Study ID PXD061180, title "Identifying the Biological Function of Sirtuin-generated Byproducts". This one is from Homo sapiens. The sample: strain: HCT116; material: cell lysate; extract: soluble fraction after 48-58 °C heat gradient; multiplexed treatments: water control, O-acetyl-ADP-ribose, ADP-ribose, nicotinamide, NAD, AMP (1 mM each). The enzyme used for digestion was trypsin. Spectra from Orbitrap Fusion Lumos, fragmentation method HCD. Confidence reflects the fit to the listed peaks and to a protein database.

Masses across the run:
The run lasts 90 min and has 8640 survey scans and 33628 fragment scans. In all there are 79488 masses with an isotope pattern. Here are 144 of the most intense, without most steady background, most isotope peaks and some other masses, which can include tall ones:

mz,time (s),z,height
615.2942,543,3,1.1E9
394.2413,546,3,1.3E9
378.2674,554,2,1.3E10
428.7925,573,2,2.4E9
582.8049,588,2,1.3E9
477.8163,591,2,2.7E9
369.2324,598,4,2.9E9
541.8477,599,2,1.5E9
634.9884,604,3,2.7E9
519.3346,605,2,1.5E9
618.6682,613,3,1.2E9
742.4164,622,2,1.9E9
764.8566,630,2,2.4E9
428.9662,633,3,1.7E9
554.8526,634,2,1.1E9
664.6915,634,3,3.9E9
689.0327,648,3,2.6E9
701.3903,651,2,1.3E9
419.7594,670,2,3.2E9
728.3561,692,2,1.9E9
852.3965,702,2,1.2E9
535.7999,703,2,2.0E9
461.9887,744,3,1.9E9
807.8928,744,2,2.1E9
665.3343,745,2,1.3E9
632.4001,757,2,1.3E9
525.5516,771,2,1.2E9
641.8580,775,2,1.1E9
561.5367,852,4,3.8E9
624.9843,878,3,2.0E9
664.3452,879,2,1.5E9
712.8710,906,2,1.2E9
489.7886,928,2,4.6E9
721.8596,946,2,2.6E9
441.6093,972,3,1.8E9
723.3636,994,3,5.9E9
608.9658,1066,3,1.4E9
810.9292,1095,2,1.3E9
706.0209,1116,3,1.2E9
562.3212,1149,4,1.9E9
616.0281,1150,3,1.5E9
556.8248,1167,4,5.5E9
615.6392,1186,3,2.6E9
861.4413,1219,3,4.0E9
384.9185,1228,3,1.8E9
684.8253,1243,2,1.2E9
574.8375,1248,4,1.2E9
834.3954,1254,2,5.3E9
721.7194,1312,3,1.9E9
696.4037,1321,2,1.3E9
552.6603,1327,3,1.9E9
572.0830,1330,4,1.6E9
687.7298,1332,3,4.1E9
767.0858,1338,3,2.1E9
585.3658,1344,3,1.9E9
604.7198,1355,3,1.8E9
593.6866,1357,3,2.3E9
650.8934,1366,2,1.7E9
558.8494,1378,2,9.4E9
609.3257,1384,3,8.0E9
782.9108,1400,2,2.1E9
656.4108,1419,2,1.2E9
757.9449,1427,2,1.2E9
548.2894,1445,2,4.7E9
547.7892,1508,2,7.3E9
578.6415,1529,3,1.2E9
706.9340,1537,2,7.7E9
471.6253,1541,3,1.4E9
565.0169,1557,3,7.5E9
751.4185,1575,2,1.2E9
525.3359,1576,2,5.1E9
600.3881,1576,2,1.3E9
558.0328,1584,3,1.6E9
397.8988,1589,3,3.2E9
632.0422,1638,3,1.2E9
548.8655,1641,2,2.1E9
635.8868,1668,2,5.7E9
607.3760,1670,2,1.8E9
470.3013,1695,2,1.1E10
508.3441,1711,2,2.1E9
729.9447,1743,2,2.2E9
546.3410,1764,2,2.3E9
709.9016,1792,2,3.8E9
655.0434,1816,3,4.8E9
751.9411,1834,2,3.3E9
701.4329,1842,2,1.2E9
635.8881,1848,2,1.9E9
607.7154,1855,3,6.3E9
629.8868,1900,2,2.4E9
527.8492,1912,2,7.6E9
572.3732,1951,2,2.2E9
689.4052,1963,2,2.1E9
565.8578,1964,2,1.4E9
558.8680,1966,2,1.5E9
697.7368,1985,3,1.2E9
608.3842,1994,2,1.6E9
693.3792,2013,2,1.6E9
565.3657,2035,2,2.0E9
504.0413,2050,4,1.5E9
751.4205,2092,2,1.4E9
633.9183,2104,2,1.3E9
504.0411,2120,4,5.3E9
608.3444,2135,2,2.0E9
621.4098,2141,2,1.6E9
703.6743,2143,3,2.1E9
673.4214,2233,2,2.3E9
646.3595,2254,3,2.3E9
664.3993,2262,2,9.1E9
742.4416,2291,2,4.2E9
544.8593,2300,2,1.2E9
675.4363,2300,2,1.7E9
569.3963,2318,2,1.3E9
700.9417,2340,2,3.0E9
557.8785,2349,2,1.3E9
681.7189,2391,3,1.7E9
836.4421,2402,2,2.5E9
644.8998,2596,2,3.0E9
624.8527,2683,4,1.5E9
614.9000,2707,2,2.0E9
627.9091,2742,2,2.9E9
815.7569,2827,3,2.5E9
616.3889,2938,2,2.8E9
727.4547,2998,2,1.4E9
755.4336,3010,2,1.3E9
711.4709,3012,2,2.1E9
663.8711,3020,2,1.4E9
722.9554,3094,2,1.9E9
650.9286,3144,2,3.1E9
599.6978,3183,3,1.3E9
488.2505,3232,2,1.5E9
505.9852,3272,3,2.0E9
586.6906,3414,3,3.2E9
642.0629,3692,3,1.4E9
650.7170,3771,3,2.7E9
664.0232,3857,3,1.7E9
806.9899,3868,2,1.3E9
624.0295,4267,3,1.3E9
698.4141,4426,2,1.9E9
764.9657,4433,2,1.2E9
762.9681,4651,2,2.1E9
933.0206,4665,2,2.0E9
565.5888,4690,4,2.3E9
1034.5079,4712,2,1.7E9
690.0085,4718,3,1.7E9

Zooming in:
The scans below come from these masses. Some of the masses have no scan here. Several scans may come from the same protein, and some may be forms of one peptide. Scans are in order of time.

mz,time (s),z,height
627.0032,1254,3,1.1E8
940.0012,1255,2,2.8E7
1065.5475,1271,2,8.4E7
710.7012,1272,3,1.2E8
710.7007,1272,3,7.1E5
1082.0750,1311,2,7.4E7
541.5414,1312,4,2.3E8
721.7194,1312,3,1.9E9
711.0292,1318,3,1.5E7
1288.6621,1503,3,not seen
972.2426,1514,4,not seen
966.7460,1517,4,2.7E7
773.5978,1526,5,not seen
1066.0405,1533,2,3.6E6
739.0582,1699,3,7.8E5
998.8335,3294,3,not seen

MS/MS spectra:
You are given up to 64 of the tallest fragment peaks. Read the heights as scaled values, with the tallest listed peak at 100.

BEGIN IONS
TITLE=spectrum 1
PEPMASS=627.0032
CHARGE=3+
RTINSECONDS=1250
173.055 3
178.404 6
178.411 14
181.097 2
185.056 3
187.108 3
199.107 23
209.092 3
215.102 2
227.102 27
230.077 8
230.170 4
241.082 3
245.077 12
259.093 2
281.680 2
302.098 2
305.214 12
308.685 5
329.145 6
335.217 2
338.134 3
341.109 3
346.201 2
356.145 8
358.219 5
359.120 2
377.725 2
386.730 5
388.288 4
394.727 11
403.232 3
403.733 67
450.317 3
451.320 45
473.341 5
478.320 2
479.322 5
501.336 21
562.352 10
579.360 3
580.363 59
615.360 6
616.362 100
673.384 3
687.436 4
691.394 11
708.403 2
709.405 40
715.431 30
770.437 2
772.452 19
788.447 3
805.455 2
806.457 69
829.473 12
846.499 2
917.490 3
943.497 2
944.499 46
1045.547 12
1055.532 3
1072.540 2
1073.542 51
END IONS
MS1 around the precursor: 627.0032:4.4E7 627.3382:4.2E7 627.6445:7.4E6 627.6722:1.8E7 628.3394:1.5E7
Peptide: [TMTpro]-PVDVGGDEPEEK[TMTpro]
Match confidence: confident
Other possibilities: none close
Source protein: Nuclear autoantigenic sperm protein (NASP, P49321)
Ions assigned: b3+ (616.362); y4+ (806.457); y4++ (403.733); y2+ (580.363); b8+ (1073.542); b7+ (944.499); y1+ (451.320); y3+ (709.405); b4+ (715.431); int(EP) (227.102); int(EP-CO) (199.107); b2+ (501.336); b5+ (772.452); a8+ (1045.547); intact tag (305.214); b6+ (829.473); int(DE) (245.077); y4-H2O++ (394.727); y3-H2O+ (691.394); y2-H2O+ (562.352); int(GGD) (230.077); int(EPE) (356.145); int(DVGG) (329.145); a2+ (473.341); a4+ (687.436); int(EP-H2O) (209.092); int(EPE-H2O) (338.134); int(EE-H2O) (241.082); int(GD) (173.055); y4-H2O+ (788.447); int(VD-CO) (187.108); b8-H2O+ (1055.532); y5-H2O+ (917.490); y3-H2O++ (346.201); y2-H2O++ (281.680); int(GGDE) (359.120); int(EE) (259.093); int(VD) (215.102); int(GDE) (302.098)

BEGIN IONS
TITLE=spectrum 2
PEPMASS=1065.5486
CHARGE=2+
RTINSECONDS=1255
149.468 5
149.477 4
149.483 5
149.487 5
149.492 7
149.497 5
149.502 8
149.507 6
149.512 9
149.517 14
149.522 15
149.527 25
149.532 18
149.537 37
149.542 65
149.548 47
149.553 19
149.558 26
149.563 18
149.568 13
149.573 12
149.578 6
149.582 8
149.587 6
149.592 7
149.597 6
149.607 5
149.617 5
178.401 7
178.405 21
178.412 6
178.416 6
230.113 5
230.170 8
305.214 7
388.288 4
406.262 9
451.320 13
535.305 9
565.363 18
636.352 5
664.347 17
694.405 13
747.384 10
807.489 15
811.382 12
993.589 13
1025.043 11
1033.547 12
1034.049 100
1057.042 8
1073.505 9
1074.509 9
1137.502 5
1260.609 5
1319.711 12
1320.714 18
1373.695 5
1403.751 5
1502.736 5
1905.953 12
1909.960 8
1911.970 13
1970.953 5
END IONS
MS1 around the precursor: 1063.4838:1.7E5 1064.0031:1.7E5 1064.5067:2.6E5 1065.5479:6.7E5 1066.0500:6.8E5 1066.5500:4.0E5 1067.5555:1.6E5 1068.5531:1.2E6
Peptide: [TMTpro]-TEEM[Oxidation]PNDSVLENK[TMTpro]
Match confidence: confident
Other possibilities: none close
Source protein: Nuclear autoantigenic sperm protein (NASP, P49321)
Ions assigned: y2+ (565.363); y9+ M+1 (1320.714); b3+ (664.347); y4+ (807.489); y3+ (694.405); y6+ (993.589); y1+ (451.320); precursor-CH4SO++ (1033.547); y9+ (1319.711); b4+ (811.382); b4-CH4SO+ (747.384); b7-CH4SO+ M+1 (1074.509); b7-CH4SO+ (1073.505); b1+ (406.262); b2+ (535.305); precursor-NH3++ (1057.042); intact tag (305.214); b7+ (1137.502); a3+ (636.352)

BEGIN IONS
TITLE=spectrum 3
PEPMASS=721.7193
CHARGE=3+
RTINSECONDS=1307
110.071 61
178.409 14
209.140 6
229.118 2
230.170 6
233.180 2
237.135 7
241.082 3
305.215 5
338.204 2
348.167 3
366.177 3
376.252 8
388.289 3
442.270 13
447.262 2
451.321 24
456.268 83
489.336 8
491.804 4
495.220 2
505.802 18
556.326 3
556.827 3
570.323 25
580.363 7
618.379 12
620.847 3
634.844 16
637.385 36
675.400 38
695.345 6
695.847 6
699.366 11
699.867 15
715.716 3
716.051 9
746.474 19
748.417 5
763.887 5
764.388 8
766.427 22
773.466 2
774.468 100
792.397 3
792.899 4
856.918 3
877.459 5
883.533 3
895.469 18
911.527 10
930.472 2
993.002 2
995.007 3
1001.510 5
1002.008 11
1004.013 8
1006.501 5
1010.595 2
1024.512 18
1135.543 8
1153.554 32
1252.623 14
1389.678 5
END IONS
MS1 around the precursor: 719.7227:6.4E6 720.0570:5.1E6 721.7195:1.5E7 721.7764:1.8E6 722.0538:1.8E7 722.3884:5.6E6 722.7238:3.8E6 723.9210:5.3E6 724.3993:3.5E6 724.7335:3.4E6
Peptide: [TMTpro]-ALEGVHVEEEEGEK[TMTpro]
Match confidence: confident
Other possibilities: none close
Source protein: Nuclear autoantigenic sperm protein (NASP, P49321)
Ions assigned: b5+ (774.468); b6++ (456.268); imm H (110.071); b4+ (675.400); y3+ (637.385); y7+ (1153.554); b8++ (570.323); y1+ (451.321); y4+ (766.427); a5+ (746.474); y6+ (1024.512); b7++ (505.802); y5+ (895.469); b9++ (634.844); b10++ M+1 (699.867); y8+ (1252.623); b3+ (618.379); b10++ (699.366); b6+ (911.527); precursor-NH3+++ (716.051); y11-H2O++ (764.388); y7-H2O+ (1135.543); b1+ (376.252); b2+ (489.336); y2+ (580.363); int(VH) (237.135); int(VH-CO) (209.140); y9++ M+1 (695.847); y9++ (695.345); y6-H2O+ (1006.501); b11++ (763.887); y5-H2O+ (877.459); intact tag (305.215); y9+ (1389.678); y4-H2O+ (748.417); b12++ M+1 (792.899); int(HVE-H2O) (348.167); precursor-H2O+++ (715.716); a6+ (883.533); b13++ (856.918); b12++ (792.397); int(HVE) (366.177); int(VE) (229.118); b6-H2O++ (447.262); b7+ (1010.595); int(HVEE) (495.220)

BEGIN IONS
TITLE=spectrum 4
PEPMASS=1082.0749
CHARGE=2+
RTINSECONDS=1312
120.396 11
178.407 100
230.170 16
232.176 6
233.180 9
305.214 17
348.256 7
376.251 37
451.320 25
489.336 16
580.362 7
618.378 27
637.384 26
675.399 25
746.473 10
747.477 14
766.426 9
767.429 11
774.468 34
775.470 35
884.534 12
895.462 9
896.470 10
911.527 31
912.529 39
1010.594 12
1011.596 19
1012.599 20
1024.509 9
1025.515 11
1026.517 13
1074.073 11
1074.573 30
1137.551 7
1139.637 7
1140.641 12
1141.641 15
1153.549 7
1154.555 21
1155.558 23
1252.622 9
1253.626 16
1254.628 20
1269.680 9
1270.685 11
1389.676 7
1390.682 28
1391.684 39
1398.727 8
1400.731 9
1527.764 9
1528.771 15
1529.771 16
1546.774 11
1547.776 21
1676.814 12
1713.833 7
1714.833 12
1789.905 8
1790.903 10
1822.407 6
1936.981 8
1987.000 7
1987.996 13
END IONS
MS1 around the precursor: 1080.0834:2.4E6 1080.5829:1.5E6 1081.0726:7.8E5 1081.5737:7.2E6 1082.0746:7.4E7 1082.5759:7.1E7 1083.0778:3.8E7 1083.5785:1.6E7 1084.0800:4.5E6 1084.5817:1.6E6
The same neutral mass as scan 3, in a different charge state and at about the same time. The peaks in common include scan 3's y2+, y3+, y4+, y5+, y6+, y7+, y8+ and y9+.
Peptide: [TMTpro]-ALEGVHVEEEEGEK[TMTpro]
Match confidence: confident
Other possibilities: none close
Source protein: Nuclear autoantigenic sperm protein (NASP, P49321)
Ions assigned: b1+ (376.251); b5+ (774.468); b6+ (911.527); b3+ (618.378); y3+ (637.384); b4+ (675.399); y1+ (451.320); intact tag (305.214); b2+ (489.336); y11-H2O+ M+2 (1529.771); y11-H2O+ M+1 (1528.771); y6+ M+2 (1026.517); b7+ (1010.594); y6+ M+1 (1025.515); y5+ M+1 (896.470); a5+ (746.473); y5+ (895.462); y11-H2O+ (1527.764); y4+ (766.426); y8+ (1252.622); y6+ (1024.509); y7+ (1153.549); b8+ (1139.637); a1+ (348.256); y2+ (580.362); y9+ (1389.676)

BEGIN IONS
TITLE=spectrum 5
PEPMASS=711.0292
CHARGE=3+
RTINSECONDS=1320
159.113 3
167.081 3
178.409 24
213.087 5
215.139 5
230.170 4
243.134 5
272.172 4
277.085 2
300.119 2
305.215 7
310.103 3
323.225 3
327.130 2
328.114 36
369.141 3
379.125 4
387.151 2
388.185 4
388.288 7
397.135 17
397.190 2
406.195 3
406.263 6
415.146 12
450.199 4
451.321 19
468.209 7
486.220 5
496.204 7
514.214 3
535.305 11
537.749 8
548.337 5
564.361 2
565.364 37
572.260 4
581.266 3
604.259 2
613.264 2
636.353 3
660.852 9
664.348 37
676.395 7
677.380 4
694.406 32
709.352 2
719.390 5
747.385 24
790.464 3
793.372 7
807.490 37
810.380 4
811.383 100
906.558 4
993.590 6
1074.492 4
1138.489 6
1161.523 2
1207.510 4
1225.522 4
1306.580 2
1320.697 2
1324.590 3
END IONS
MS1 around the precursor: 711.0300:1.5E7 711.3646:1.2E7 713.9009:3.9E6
Relative to scan 2, this peptide measures about 0.98 Da heavier. Shared peaks include that scan's b2+, b3+, b4+, y1+, y2+, y3+, y4+ and y6+. Shifted by that mass: that scan's b7+ to 1138.489, y9+ to 1320.697.
Peptide: [TMTpro]-TEEM[Oxidation]PN[Deamidated]DSVLENK[TMTpro]
Match confidence: fairly confident
Other possibilities: none close
Source protein: Nuclear autoantigenic sperm protein (NASP, P49321)
Ions assigned: b4+ (811.383); b3+ (664.348); y2+ (565.364); y4+ (807.490); int(PN[Deamidated]D) (328.114); y3+ (694.406); b4-CH4SO+ (747.385); y1+ (451.321); int(PN[Deamidated]DS) (415.146); b2+ (535.305); y9++ (660.852); b4-H2O+ (793.372); y3-H2O+ (676.395); intact tag (305.215); b1+ (406.263); b7+ (1138.489); y6+ (993.590); int(LE) (243.134); int(LE-CO) (215.139); int(PN[Deamidated]) (213.087); y2-NH3+ (548.337); b7-CH4SO+ (1074.492); y5+ (906.558); b8+ (1225.522); b8-H2O+ (1207.510); y3-NH3+ (677.380); a3+ (636.353); b9+ (1324.590); y4-NH3+ (790.464); int(PN[Deamidated]DSV) (514.214); y9+ (1320.697); int(EM[Oxidation]) (277.085); b8-CH4SO+ (1161.523); b9-H2O+ (1306.580)

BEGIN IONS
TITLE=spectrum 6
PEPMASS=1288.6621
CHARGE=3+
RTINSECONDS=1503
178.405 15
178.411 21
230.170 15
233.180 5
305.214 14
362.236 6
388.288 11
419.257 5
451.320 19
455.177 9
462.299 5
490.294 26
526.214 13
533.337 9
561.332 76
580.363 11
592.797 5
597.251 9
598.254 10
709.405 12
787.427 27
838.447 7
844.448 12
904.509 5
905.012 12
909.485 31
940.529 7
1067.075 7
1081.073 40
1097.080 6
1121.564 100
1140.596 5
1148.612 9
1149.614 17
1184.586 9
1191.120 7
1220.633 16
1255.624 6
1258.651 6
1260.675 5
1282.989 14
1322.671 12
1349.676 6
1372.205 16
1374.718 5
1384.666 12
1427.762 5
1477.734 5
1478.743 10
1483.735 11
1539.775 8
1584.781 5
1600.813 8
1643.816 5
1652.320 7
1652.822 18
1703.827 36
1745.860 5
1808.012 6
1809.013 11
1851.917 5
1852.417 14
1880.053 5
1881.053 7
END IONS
Peptide: [TMTpro]-GGAAPEGPNEAEVTSGK[TMTpro]PEQEVPDAEEEK[TMTpro]
Match confidence: confident
Other possibilities: none close
Source protein: Nuclear autoantigenic sperm protein (NASP, P49321)
Ions assigned: y7+ (1121.564); b4+ (561.332); b17++ (1081.073); y12+ (1703.827); y5+ (909.485); b6+ (787.427); b3+ (490.294); y1+ (451.320); y25++ M+1 (1652.822); y8+ (1220.633); b22++ (1372.205); precursor-NH3+++ (1282.989); intact tag (305.214); y3+ (709.405); b7+ (844.448); b12+ (1384.666); b21++ (1322.671); y2+ (580.363); b13+ (1483.735); a4+ (533.337); b10+ (1184.586); y4+ (838.447); y25++ (1652.320); y16++ (1191.120); b11+ (1255.624); y14++ (1097.080); y9+ (1349.676); b1+ (362.236); y25-NH3++ (1643.816); a3+ (462.299); b14+ (1584.781); y15++ (1140.596); b2+ (419.257); y10+ (1477.734)

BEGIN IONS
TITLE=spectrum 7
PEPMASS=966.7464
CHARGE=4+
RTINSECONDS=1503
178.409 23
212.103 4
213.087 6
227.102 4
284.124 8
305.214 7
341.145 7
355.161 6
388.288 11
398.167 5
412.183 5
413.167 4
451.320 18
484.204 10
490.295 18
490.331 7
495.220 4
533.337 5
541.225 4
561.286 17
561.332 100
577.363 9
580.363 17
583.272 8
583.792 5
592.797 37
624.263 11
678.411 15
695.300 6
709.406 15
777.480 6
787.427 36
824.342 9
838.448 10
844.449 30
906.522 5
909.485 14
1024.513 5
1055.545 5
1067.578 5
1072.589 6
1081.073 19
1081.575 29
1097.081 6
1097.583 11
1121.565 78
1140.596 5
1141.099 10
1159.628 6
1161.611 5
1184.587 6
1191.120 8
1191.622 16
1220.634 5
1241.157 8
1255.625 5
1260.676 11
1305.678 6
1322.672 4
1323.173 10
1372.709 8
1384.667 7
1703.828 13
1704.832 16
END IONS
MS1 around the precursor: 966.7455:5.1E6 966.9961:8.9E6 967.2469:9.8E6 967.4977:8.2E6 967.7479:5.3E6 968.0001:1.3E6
The same neutral mass as scan 6, in a different charge state and at about the same time. Shared peaks include scan 6's y4+, y5+, y7+, y8+, y12+, y14++, y15++ and y16++.
Peptide: [TMTpro]-GGAAPEGPNEAEVTSGK[TMTpro]PEQEVPDAEEEK[TMTpro]
Match confidence: confident
Other possibilities: none close
Source protein: Nuclear autoantigenic sperm protein (NASP, P49321)
Ions assigned: b4+ (561.332); y7+ (1121.565); b6+ (787.427); b7+ (844.449); b17++ M+1 (1081.575); b17++ (1081.073); b3+ (490.295); y1+ (451.320); y2+ (580.363); y7++ (561.286); y16++ M+1 (1191.622); y12+ M+1 (1704.832); y3+ (709.406); int(TSGK[TMTpro]) (678.411); y5+ (909.485); y12+ (1703.828); y14++ M+1 (1097.583); int(PEGPNE) (624.263); int(PEQE) (484.204); y4+ (838.448); b21++ M+1 (1323.173); y15++ M+1 (1141.099); int(SGK[TMTpro]) (577.363); y16++ (1191.120); int(PEG) (284.124); int(PEQEV) (583.272); int(GK[TMTpro]) (490.331); intact tag (305.214); int(PNE) (341.145); b12+ (1384.667); y14++ (1097.081); int(PEQ) (355.161); int(PD) (213.087); b10+ (1184.587); y15++ (1140.596); y8+ (1220.634); y6+ (1024.513); a4+ (533.337); int(EGPN) (398.167); b11+ (1255.625); b9+ (1055.545); int(PNEA) (412.183); int(PDAE) (413.167); b21++ (1322.672); int(PN) (212.103); int(PEGPN) (495.220); int(PE) (227.102); int(PNEAE) (541.225)

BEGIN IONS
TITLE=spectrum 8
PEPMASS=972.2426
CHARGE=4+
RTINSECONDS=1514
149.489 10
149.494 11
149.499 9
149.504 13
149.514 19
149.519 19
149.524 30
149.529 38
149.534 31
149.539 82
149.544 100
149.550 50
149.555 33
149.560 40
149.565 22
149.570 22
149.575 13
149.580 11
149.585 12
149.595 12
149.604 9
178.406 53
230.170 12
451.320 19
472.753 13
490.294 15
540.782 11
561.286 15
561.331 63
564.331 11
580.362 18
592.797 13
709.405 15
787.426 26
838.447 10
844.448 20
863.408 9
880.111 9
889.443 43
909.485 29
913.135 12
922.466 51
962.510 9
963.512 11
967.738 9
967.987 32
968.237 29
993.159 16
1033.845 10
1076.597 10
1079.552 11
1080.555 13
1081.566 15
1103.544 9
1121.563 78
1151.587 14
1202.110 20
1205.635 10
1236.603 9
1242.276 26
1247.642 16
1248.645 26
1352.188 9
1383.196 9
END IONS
Against scan 6, this peptide measures about 21.98 Da heavier. The peaks in common include that scan's b6+, b7+, y1+, y2+, y3+, y4+, y5+ and y7+. Shifted by that mass, divided by the ion's charge: that scan's b22++ to 1383.196, y15++ to 1151.587, y16++ to 1202.110.
Peptide: [TMTpro]-GGAAPEGPNEAEVTSGK[TMTpro]PEQEVPDAEEEK[TMTpro] plus a sodium ion in place of a proton (+21.982 Da), site not determined
Match confidence: fairly confident
Other possibilities: none close
Source protein: Nuclear autoantigenic sperm protein (NASP, P49321)
Ions assigned: y7+ (1121.563); b4+ (561.331); precursor-NH3++++ (967.987); precursor-NH3++++ M+1 (968.237); y5+ (909.485); b6+ (787.426); y16++ (1202.110); b7+ (844.448); y1+ (451.320); y2+ (580.362); b3+ (490.294); y3+ (709.405); y7++ (561.286); y15++ (1151.587); y13++ (1079.552); y4+ (838.447); y23+++ (1033.845); b22++ (1383.196); y12++ (863.408); y7-H2O+ (1103.544); precursor-H2O++++ (967.738)

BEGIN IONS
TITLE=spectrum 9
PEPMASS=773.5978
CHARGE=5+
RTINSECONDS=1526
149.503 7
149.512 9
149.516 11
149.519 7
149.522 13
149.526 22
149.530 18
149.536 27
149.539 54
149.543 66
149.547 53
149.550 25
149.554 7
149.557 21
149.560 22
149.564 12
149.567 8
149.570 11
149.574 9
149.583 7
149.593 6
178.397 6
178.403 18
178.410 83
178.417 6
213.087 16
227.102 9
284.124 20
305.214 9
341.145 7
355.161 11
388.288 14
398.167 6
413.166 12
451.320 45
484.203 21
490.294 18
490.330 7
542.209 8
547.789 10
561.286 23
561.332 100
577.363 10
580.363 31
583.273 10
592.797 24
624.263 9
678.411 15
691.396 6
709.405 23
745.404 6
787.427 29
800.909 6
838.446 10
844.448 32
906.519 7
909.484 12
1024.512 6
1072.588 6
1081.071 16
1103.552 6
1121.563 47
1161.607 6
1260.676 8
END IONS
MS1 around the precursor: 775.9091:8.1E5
Same neutral mass as scan 7, in a different charge state and at about the same time. The peaks in common include that scan's y1+, y2+, y3+, y4+, y5+, y6+, y7+ and y7++.
Peptide: [TMTpro]-GGAAPEGPNEAEVTSGK[TMTpro]PEQEVPDAEEEK[TMTpro]
Match confidence: fairly confident
Other possibilities: none close
Source protein: Nuclear autoantigenic sperm protein (NASP, P49321)
Ions assigned: b4+ (561.332); y7+ (1121.563); y1+ (451.320); b7+ (844.448); y2+ (580.363); b6+ (787.427); y7++ (561.286); y3+ (709.405); int(PEQE) (484.203); int(PEG) (284.124); b3+ (490.294); b17++ (1081.071); int(TSGK[TMTpro]) (678.411); y5+ (909.484); int(PDAE) (413.166); int(PEQ) (355.161); int(PEQEV) (583.273); int(SGK[TMTpro]) (577.363); y4+ (838.446); intact tag (305.214); int(PEGPNE) (624.263); int(PDAEE) (542.209); int(PNE) (341.145); int(EGPN) (398.167); y6+ (1024.512); y3-H2O+ (691.396); y7-H2O+ (1103.552)

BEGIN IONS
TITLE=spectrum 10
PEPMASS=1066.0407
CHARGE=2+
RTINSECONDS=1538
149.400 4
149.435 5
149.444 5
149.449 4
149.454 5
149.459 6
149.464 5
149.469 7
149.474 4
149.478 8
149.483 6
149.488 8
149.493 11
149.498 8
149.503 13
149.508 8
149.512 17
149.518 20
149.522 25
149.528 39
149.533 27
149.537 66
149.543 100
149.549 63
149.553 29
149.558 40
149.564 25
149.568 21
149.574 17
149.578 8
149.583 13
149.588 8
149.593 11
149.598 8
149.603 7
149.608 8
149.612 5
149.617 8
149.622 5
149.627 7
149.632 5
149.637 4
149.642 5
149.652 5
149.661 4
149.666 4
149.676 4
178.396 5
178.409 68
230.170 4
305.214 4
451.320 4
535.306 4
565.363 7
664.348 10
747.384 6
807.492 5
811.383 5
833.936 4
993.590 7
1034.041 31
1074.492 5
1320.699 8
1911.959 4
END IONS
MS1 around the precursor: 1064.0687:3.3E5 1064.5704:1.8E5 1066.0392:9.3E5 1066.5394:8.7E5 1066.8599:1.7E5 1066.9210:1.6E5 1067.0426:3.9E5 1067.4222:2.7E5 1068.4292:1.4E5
The same neutral mass as scan 5, in a different charge state, but 4 min later. The peaks in common include scan 5's b2+, b3+, b4+, y1+, y2+, y4+, y6+ and y9+.
Peptide: [TMTpro]-TEEM[Oxidation]PN[Deamidated]DSVLENK[TMTpro]
Match confidence: leaning
Other possibilities: none close
Source protein: Nuclear autoantigenic sperm protein (NASP, P49321), if the peptide is right
Ions assigned: precursor-CH4SO++ (1034.041); b3+ (664.348); y9+ (1320.699); y2+ (565.363); y6+ (993.590); b4-CH4SO+ (747.384); y4+ (807.492); b7-CH4SO+ (1074.492); b4+ (811.383); y1+ (451.320); b2+ (535.306); intact tag (305.214)

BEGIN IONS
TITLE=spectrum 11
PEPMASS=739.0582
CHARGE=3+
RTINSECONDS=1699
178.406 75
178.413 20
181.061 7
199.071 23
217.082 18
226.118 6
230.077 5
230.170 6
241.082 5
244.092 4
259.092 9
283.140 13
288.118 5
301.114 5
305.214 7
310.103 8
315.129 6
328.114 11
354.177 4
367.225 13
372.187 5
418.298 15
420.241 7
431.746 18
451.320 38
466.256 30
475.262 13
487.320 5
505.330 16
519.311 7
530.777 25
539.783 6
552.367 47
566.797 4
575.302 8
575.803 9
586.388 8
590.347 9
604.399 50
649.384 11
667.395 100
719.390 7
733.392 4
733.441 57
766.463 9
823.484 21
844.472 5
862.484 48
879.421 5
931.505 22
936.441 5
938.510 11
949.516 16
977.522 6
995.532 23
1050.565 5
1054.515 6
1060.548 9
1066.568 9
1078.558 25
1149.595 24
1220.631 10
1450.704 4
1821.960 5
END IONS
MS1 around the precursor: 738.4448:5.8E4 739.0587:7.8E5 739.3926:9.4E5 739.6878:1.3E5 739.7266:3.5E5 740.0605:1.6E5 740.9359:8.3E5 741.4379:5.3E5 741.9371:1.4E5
Peptide: [TMTpro]-LSVEESEAAGDGVDTK[TMTpro]
Match confidence: confident
Other possibilities: none close
Source protein: Nuclear autoantigenic sperm protein (NASP, P49321)
Ions assigned: y3+ (667.395); b4+ (733.441); b3+ (604.399); b5+ (862.484); y2+ (552.367); y1+ (451.320); b7+ (1078.558); b8+ (1149.595); y7+ (995.532); int(ES-H2O) (199.071); b6-H2O+ (931.505); y5+ (823.484); int(ES) (217.082); b6+ (949.516); b2+ (505.330); b1+ (418.298); y3-H2O+ (649.384); y6+ (938.510); b9+ (1220.631); y4+ (766.463); y8+ (1066.568); b7-H2O+ (1060.548); int(EE) (259.092); b3-H2O+ (586.388); intact tag (305.214); int(AAGD) (315.129); y7-H2O+ (977.522); int(EE-H2O) (241.082); int(AGDG) (301.114); int(SEA) (288.118); int(GDG) (230.077); b2-H2O+ (487.320); a7+ (1050.565); b5-H2O+ (844.472); int(AGD) (244.092)

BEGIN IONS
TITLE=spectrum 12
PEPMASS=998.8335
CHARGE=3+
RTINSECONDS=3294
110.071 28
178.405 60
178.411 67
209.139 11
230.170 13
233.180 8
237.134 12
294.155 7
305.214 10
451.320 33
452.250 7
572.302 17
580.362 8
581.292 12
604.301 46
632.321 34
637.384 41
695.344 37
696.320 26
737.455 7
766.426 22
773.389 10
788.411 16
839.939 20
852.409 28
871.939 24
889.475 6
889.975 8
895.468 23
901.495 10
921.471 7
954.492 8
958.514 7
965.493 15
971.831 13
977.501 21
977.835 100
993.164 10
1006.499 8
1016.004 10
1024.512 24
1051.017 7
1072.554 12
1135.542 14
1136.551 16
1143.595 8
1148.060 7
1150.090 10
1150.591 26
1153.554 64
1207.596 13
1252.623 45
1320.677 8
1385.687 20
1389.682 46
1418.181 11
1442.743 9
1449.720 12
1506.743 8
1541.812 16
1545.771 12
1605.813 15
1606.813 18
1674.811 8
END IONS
Relative to scan 3, the neutral mass is about 831.34 Da heavier. The peaks in common include that scan's y3+, y4+, y5+, y6+, y7+, y8+, y9+ and y9++. Moved by the same mass: scan 3's b1+ to 1207.596 (b9+ here), b2+ to 1320.677 (b10+ here), b3+ to 1449.720 (b11+ here), b4+ to 1506.743 (b12+ here), b5+ to 1605.813 (b13+ here).
Peptide: [TMTpro]-M[Oxidation]EN[Deamidated]GVLGNALEGVHVEEEEGEK[TMTpro]
Match confidence: confident
Other possibilities: none close
Source protein: Nuclear autoantigenic sperm protein (NASP, P49321)
Ions assigned: y7+ (1153.554); y9+ (1389.682); y8+ (1252.623); y3+ (637.384); y9++ (695.344); b3-CH4SO+ (632.321); y1+ (451.320); b5+ (852.409); imm H (110.071); b3+ (696.320); y6+ (1024.512); b14++ (871.939); y5+ (895.468); y4+ (766.426); precursor-CH4SO+++ (977.501); b13+ M+1 (1606.813); b8+ (1136.551); b5-CH4SO+ (788.411); b13-CH4SO+ (1541.812); b6+ (965.493); b13+ (1605.813); y7-H2O+ (1135.542); b9+ (1207.596); b8-CH4SO+ (1072.554); y11+ (1545.771); b2+ (581.292); int(VH) (237.134); b11+ (1449.720); int(VH-CO) (209.139); y11++ (773.389); b6-CH4SO+ (901.495); precursor-NH3+++ (993.164); y19++ (1150.090); intact tag (305.214); b12-CH4SO+ (1442.743); y2+ (580.362); b12+ (1506.743); b9-CH4SO+ (1143.595); y6-H2O+ (1006.499); y12+ (1674.811); b10+ (1320.677); int(GVH) (294.155); b1+ (452.250); b15++ (921.471); b7-CH4SO+ (958.514)

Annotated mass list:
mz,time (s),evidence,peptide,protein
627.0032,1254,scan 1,[TMTpro]-PVDVGGDEPEEK[TMTpro],NASP
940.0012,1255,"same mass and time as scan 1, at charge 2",[TMTpro]-PVDVGGDEPEEK[TMTpro],NASP
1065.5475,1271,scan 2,[TMTpro]-TEEM[Oxidation]PNDSVLENK[TMTpro],NASP
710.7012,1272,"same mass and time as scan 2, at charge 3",[TMTpro]-TEEM[Oxidation]PNDSVLENK[TMTpro],NASP
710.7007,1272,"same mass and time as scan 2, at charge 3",[TMTpro]-TEEM[Oxidation]PNDSVLENK[TMTpro],NASP
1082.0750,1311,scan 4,[TMTpro]-ALEGVHVEEEEGEK[TMTpro],NASP
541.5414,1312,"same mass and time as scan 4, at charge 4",[TMTpro]-ALEGVHVEEEEGEK[TMTpro],NASP
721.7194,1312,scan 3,[TMTpro]-ALEGVHVEEEEGEK[TMTpro],NASP
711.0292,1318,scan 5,[TMTpro]-TEEM[Oxidation]PN[Deamidated]DSVLENK[TMTpro],NASP
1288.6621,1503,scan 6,[TMTpro]-GGAAPEGPNEAEVTSGK[TMTpro]PEQEVPDAEEEK[TMTpro],NASP
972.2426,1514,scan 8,"[TMTpro]-GGAAPEGPNEAEVTSGK[TMTpro]PEQEVPDAEEEK[TMTpro], carrying a sodium ion in place of a proton (+21.982 Da) at an undetermined site",NASP
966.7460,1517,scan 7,[TMTpro]-GGAAPEGPNEAEVTSGK[TMTpro]PEQEVPDAEEEK[TMTpro],NASP
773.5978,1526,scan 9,[TMTpro]-GGAAPEGPNEAEVTSGK[TMTpro]PEQEVPDAEEEK[TMTpro],NASP
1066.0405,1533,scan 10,[TMTpro]-TEEM[Oxidation]PN[Deamidated]DSVLENK[TMTpro] (uncertain),"NASP, if the peptide is right"
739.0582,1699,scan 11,[TMTpro]-LSVEESEAAGDGVDTK[TMTpro],NASP
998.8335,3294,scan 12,[TMTpro]-M[Oxidation]EN[Deamidated]GVLGNALEGVHVEEEEGEK[TMTpro],NASP

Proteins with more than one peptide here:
- Scans 1, 2, 3, 4, 5, 6, 7, 8, 9, 11 and 12: 6 peptides of Nuclear autoantigenic sperm protein (NASP, P49321). These scans cover residues 101-122, 215-243, 306-317, 427-442 and 490-502 of its 788 residues. Scan 10 may belong here too.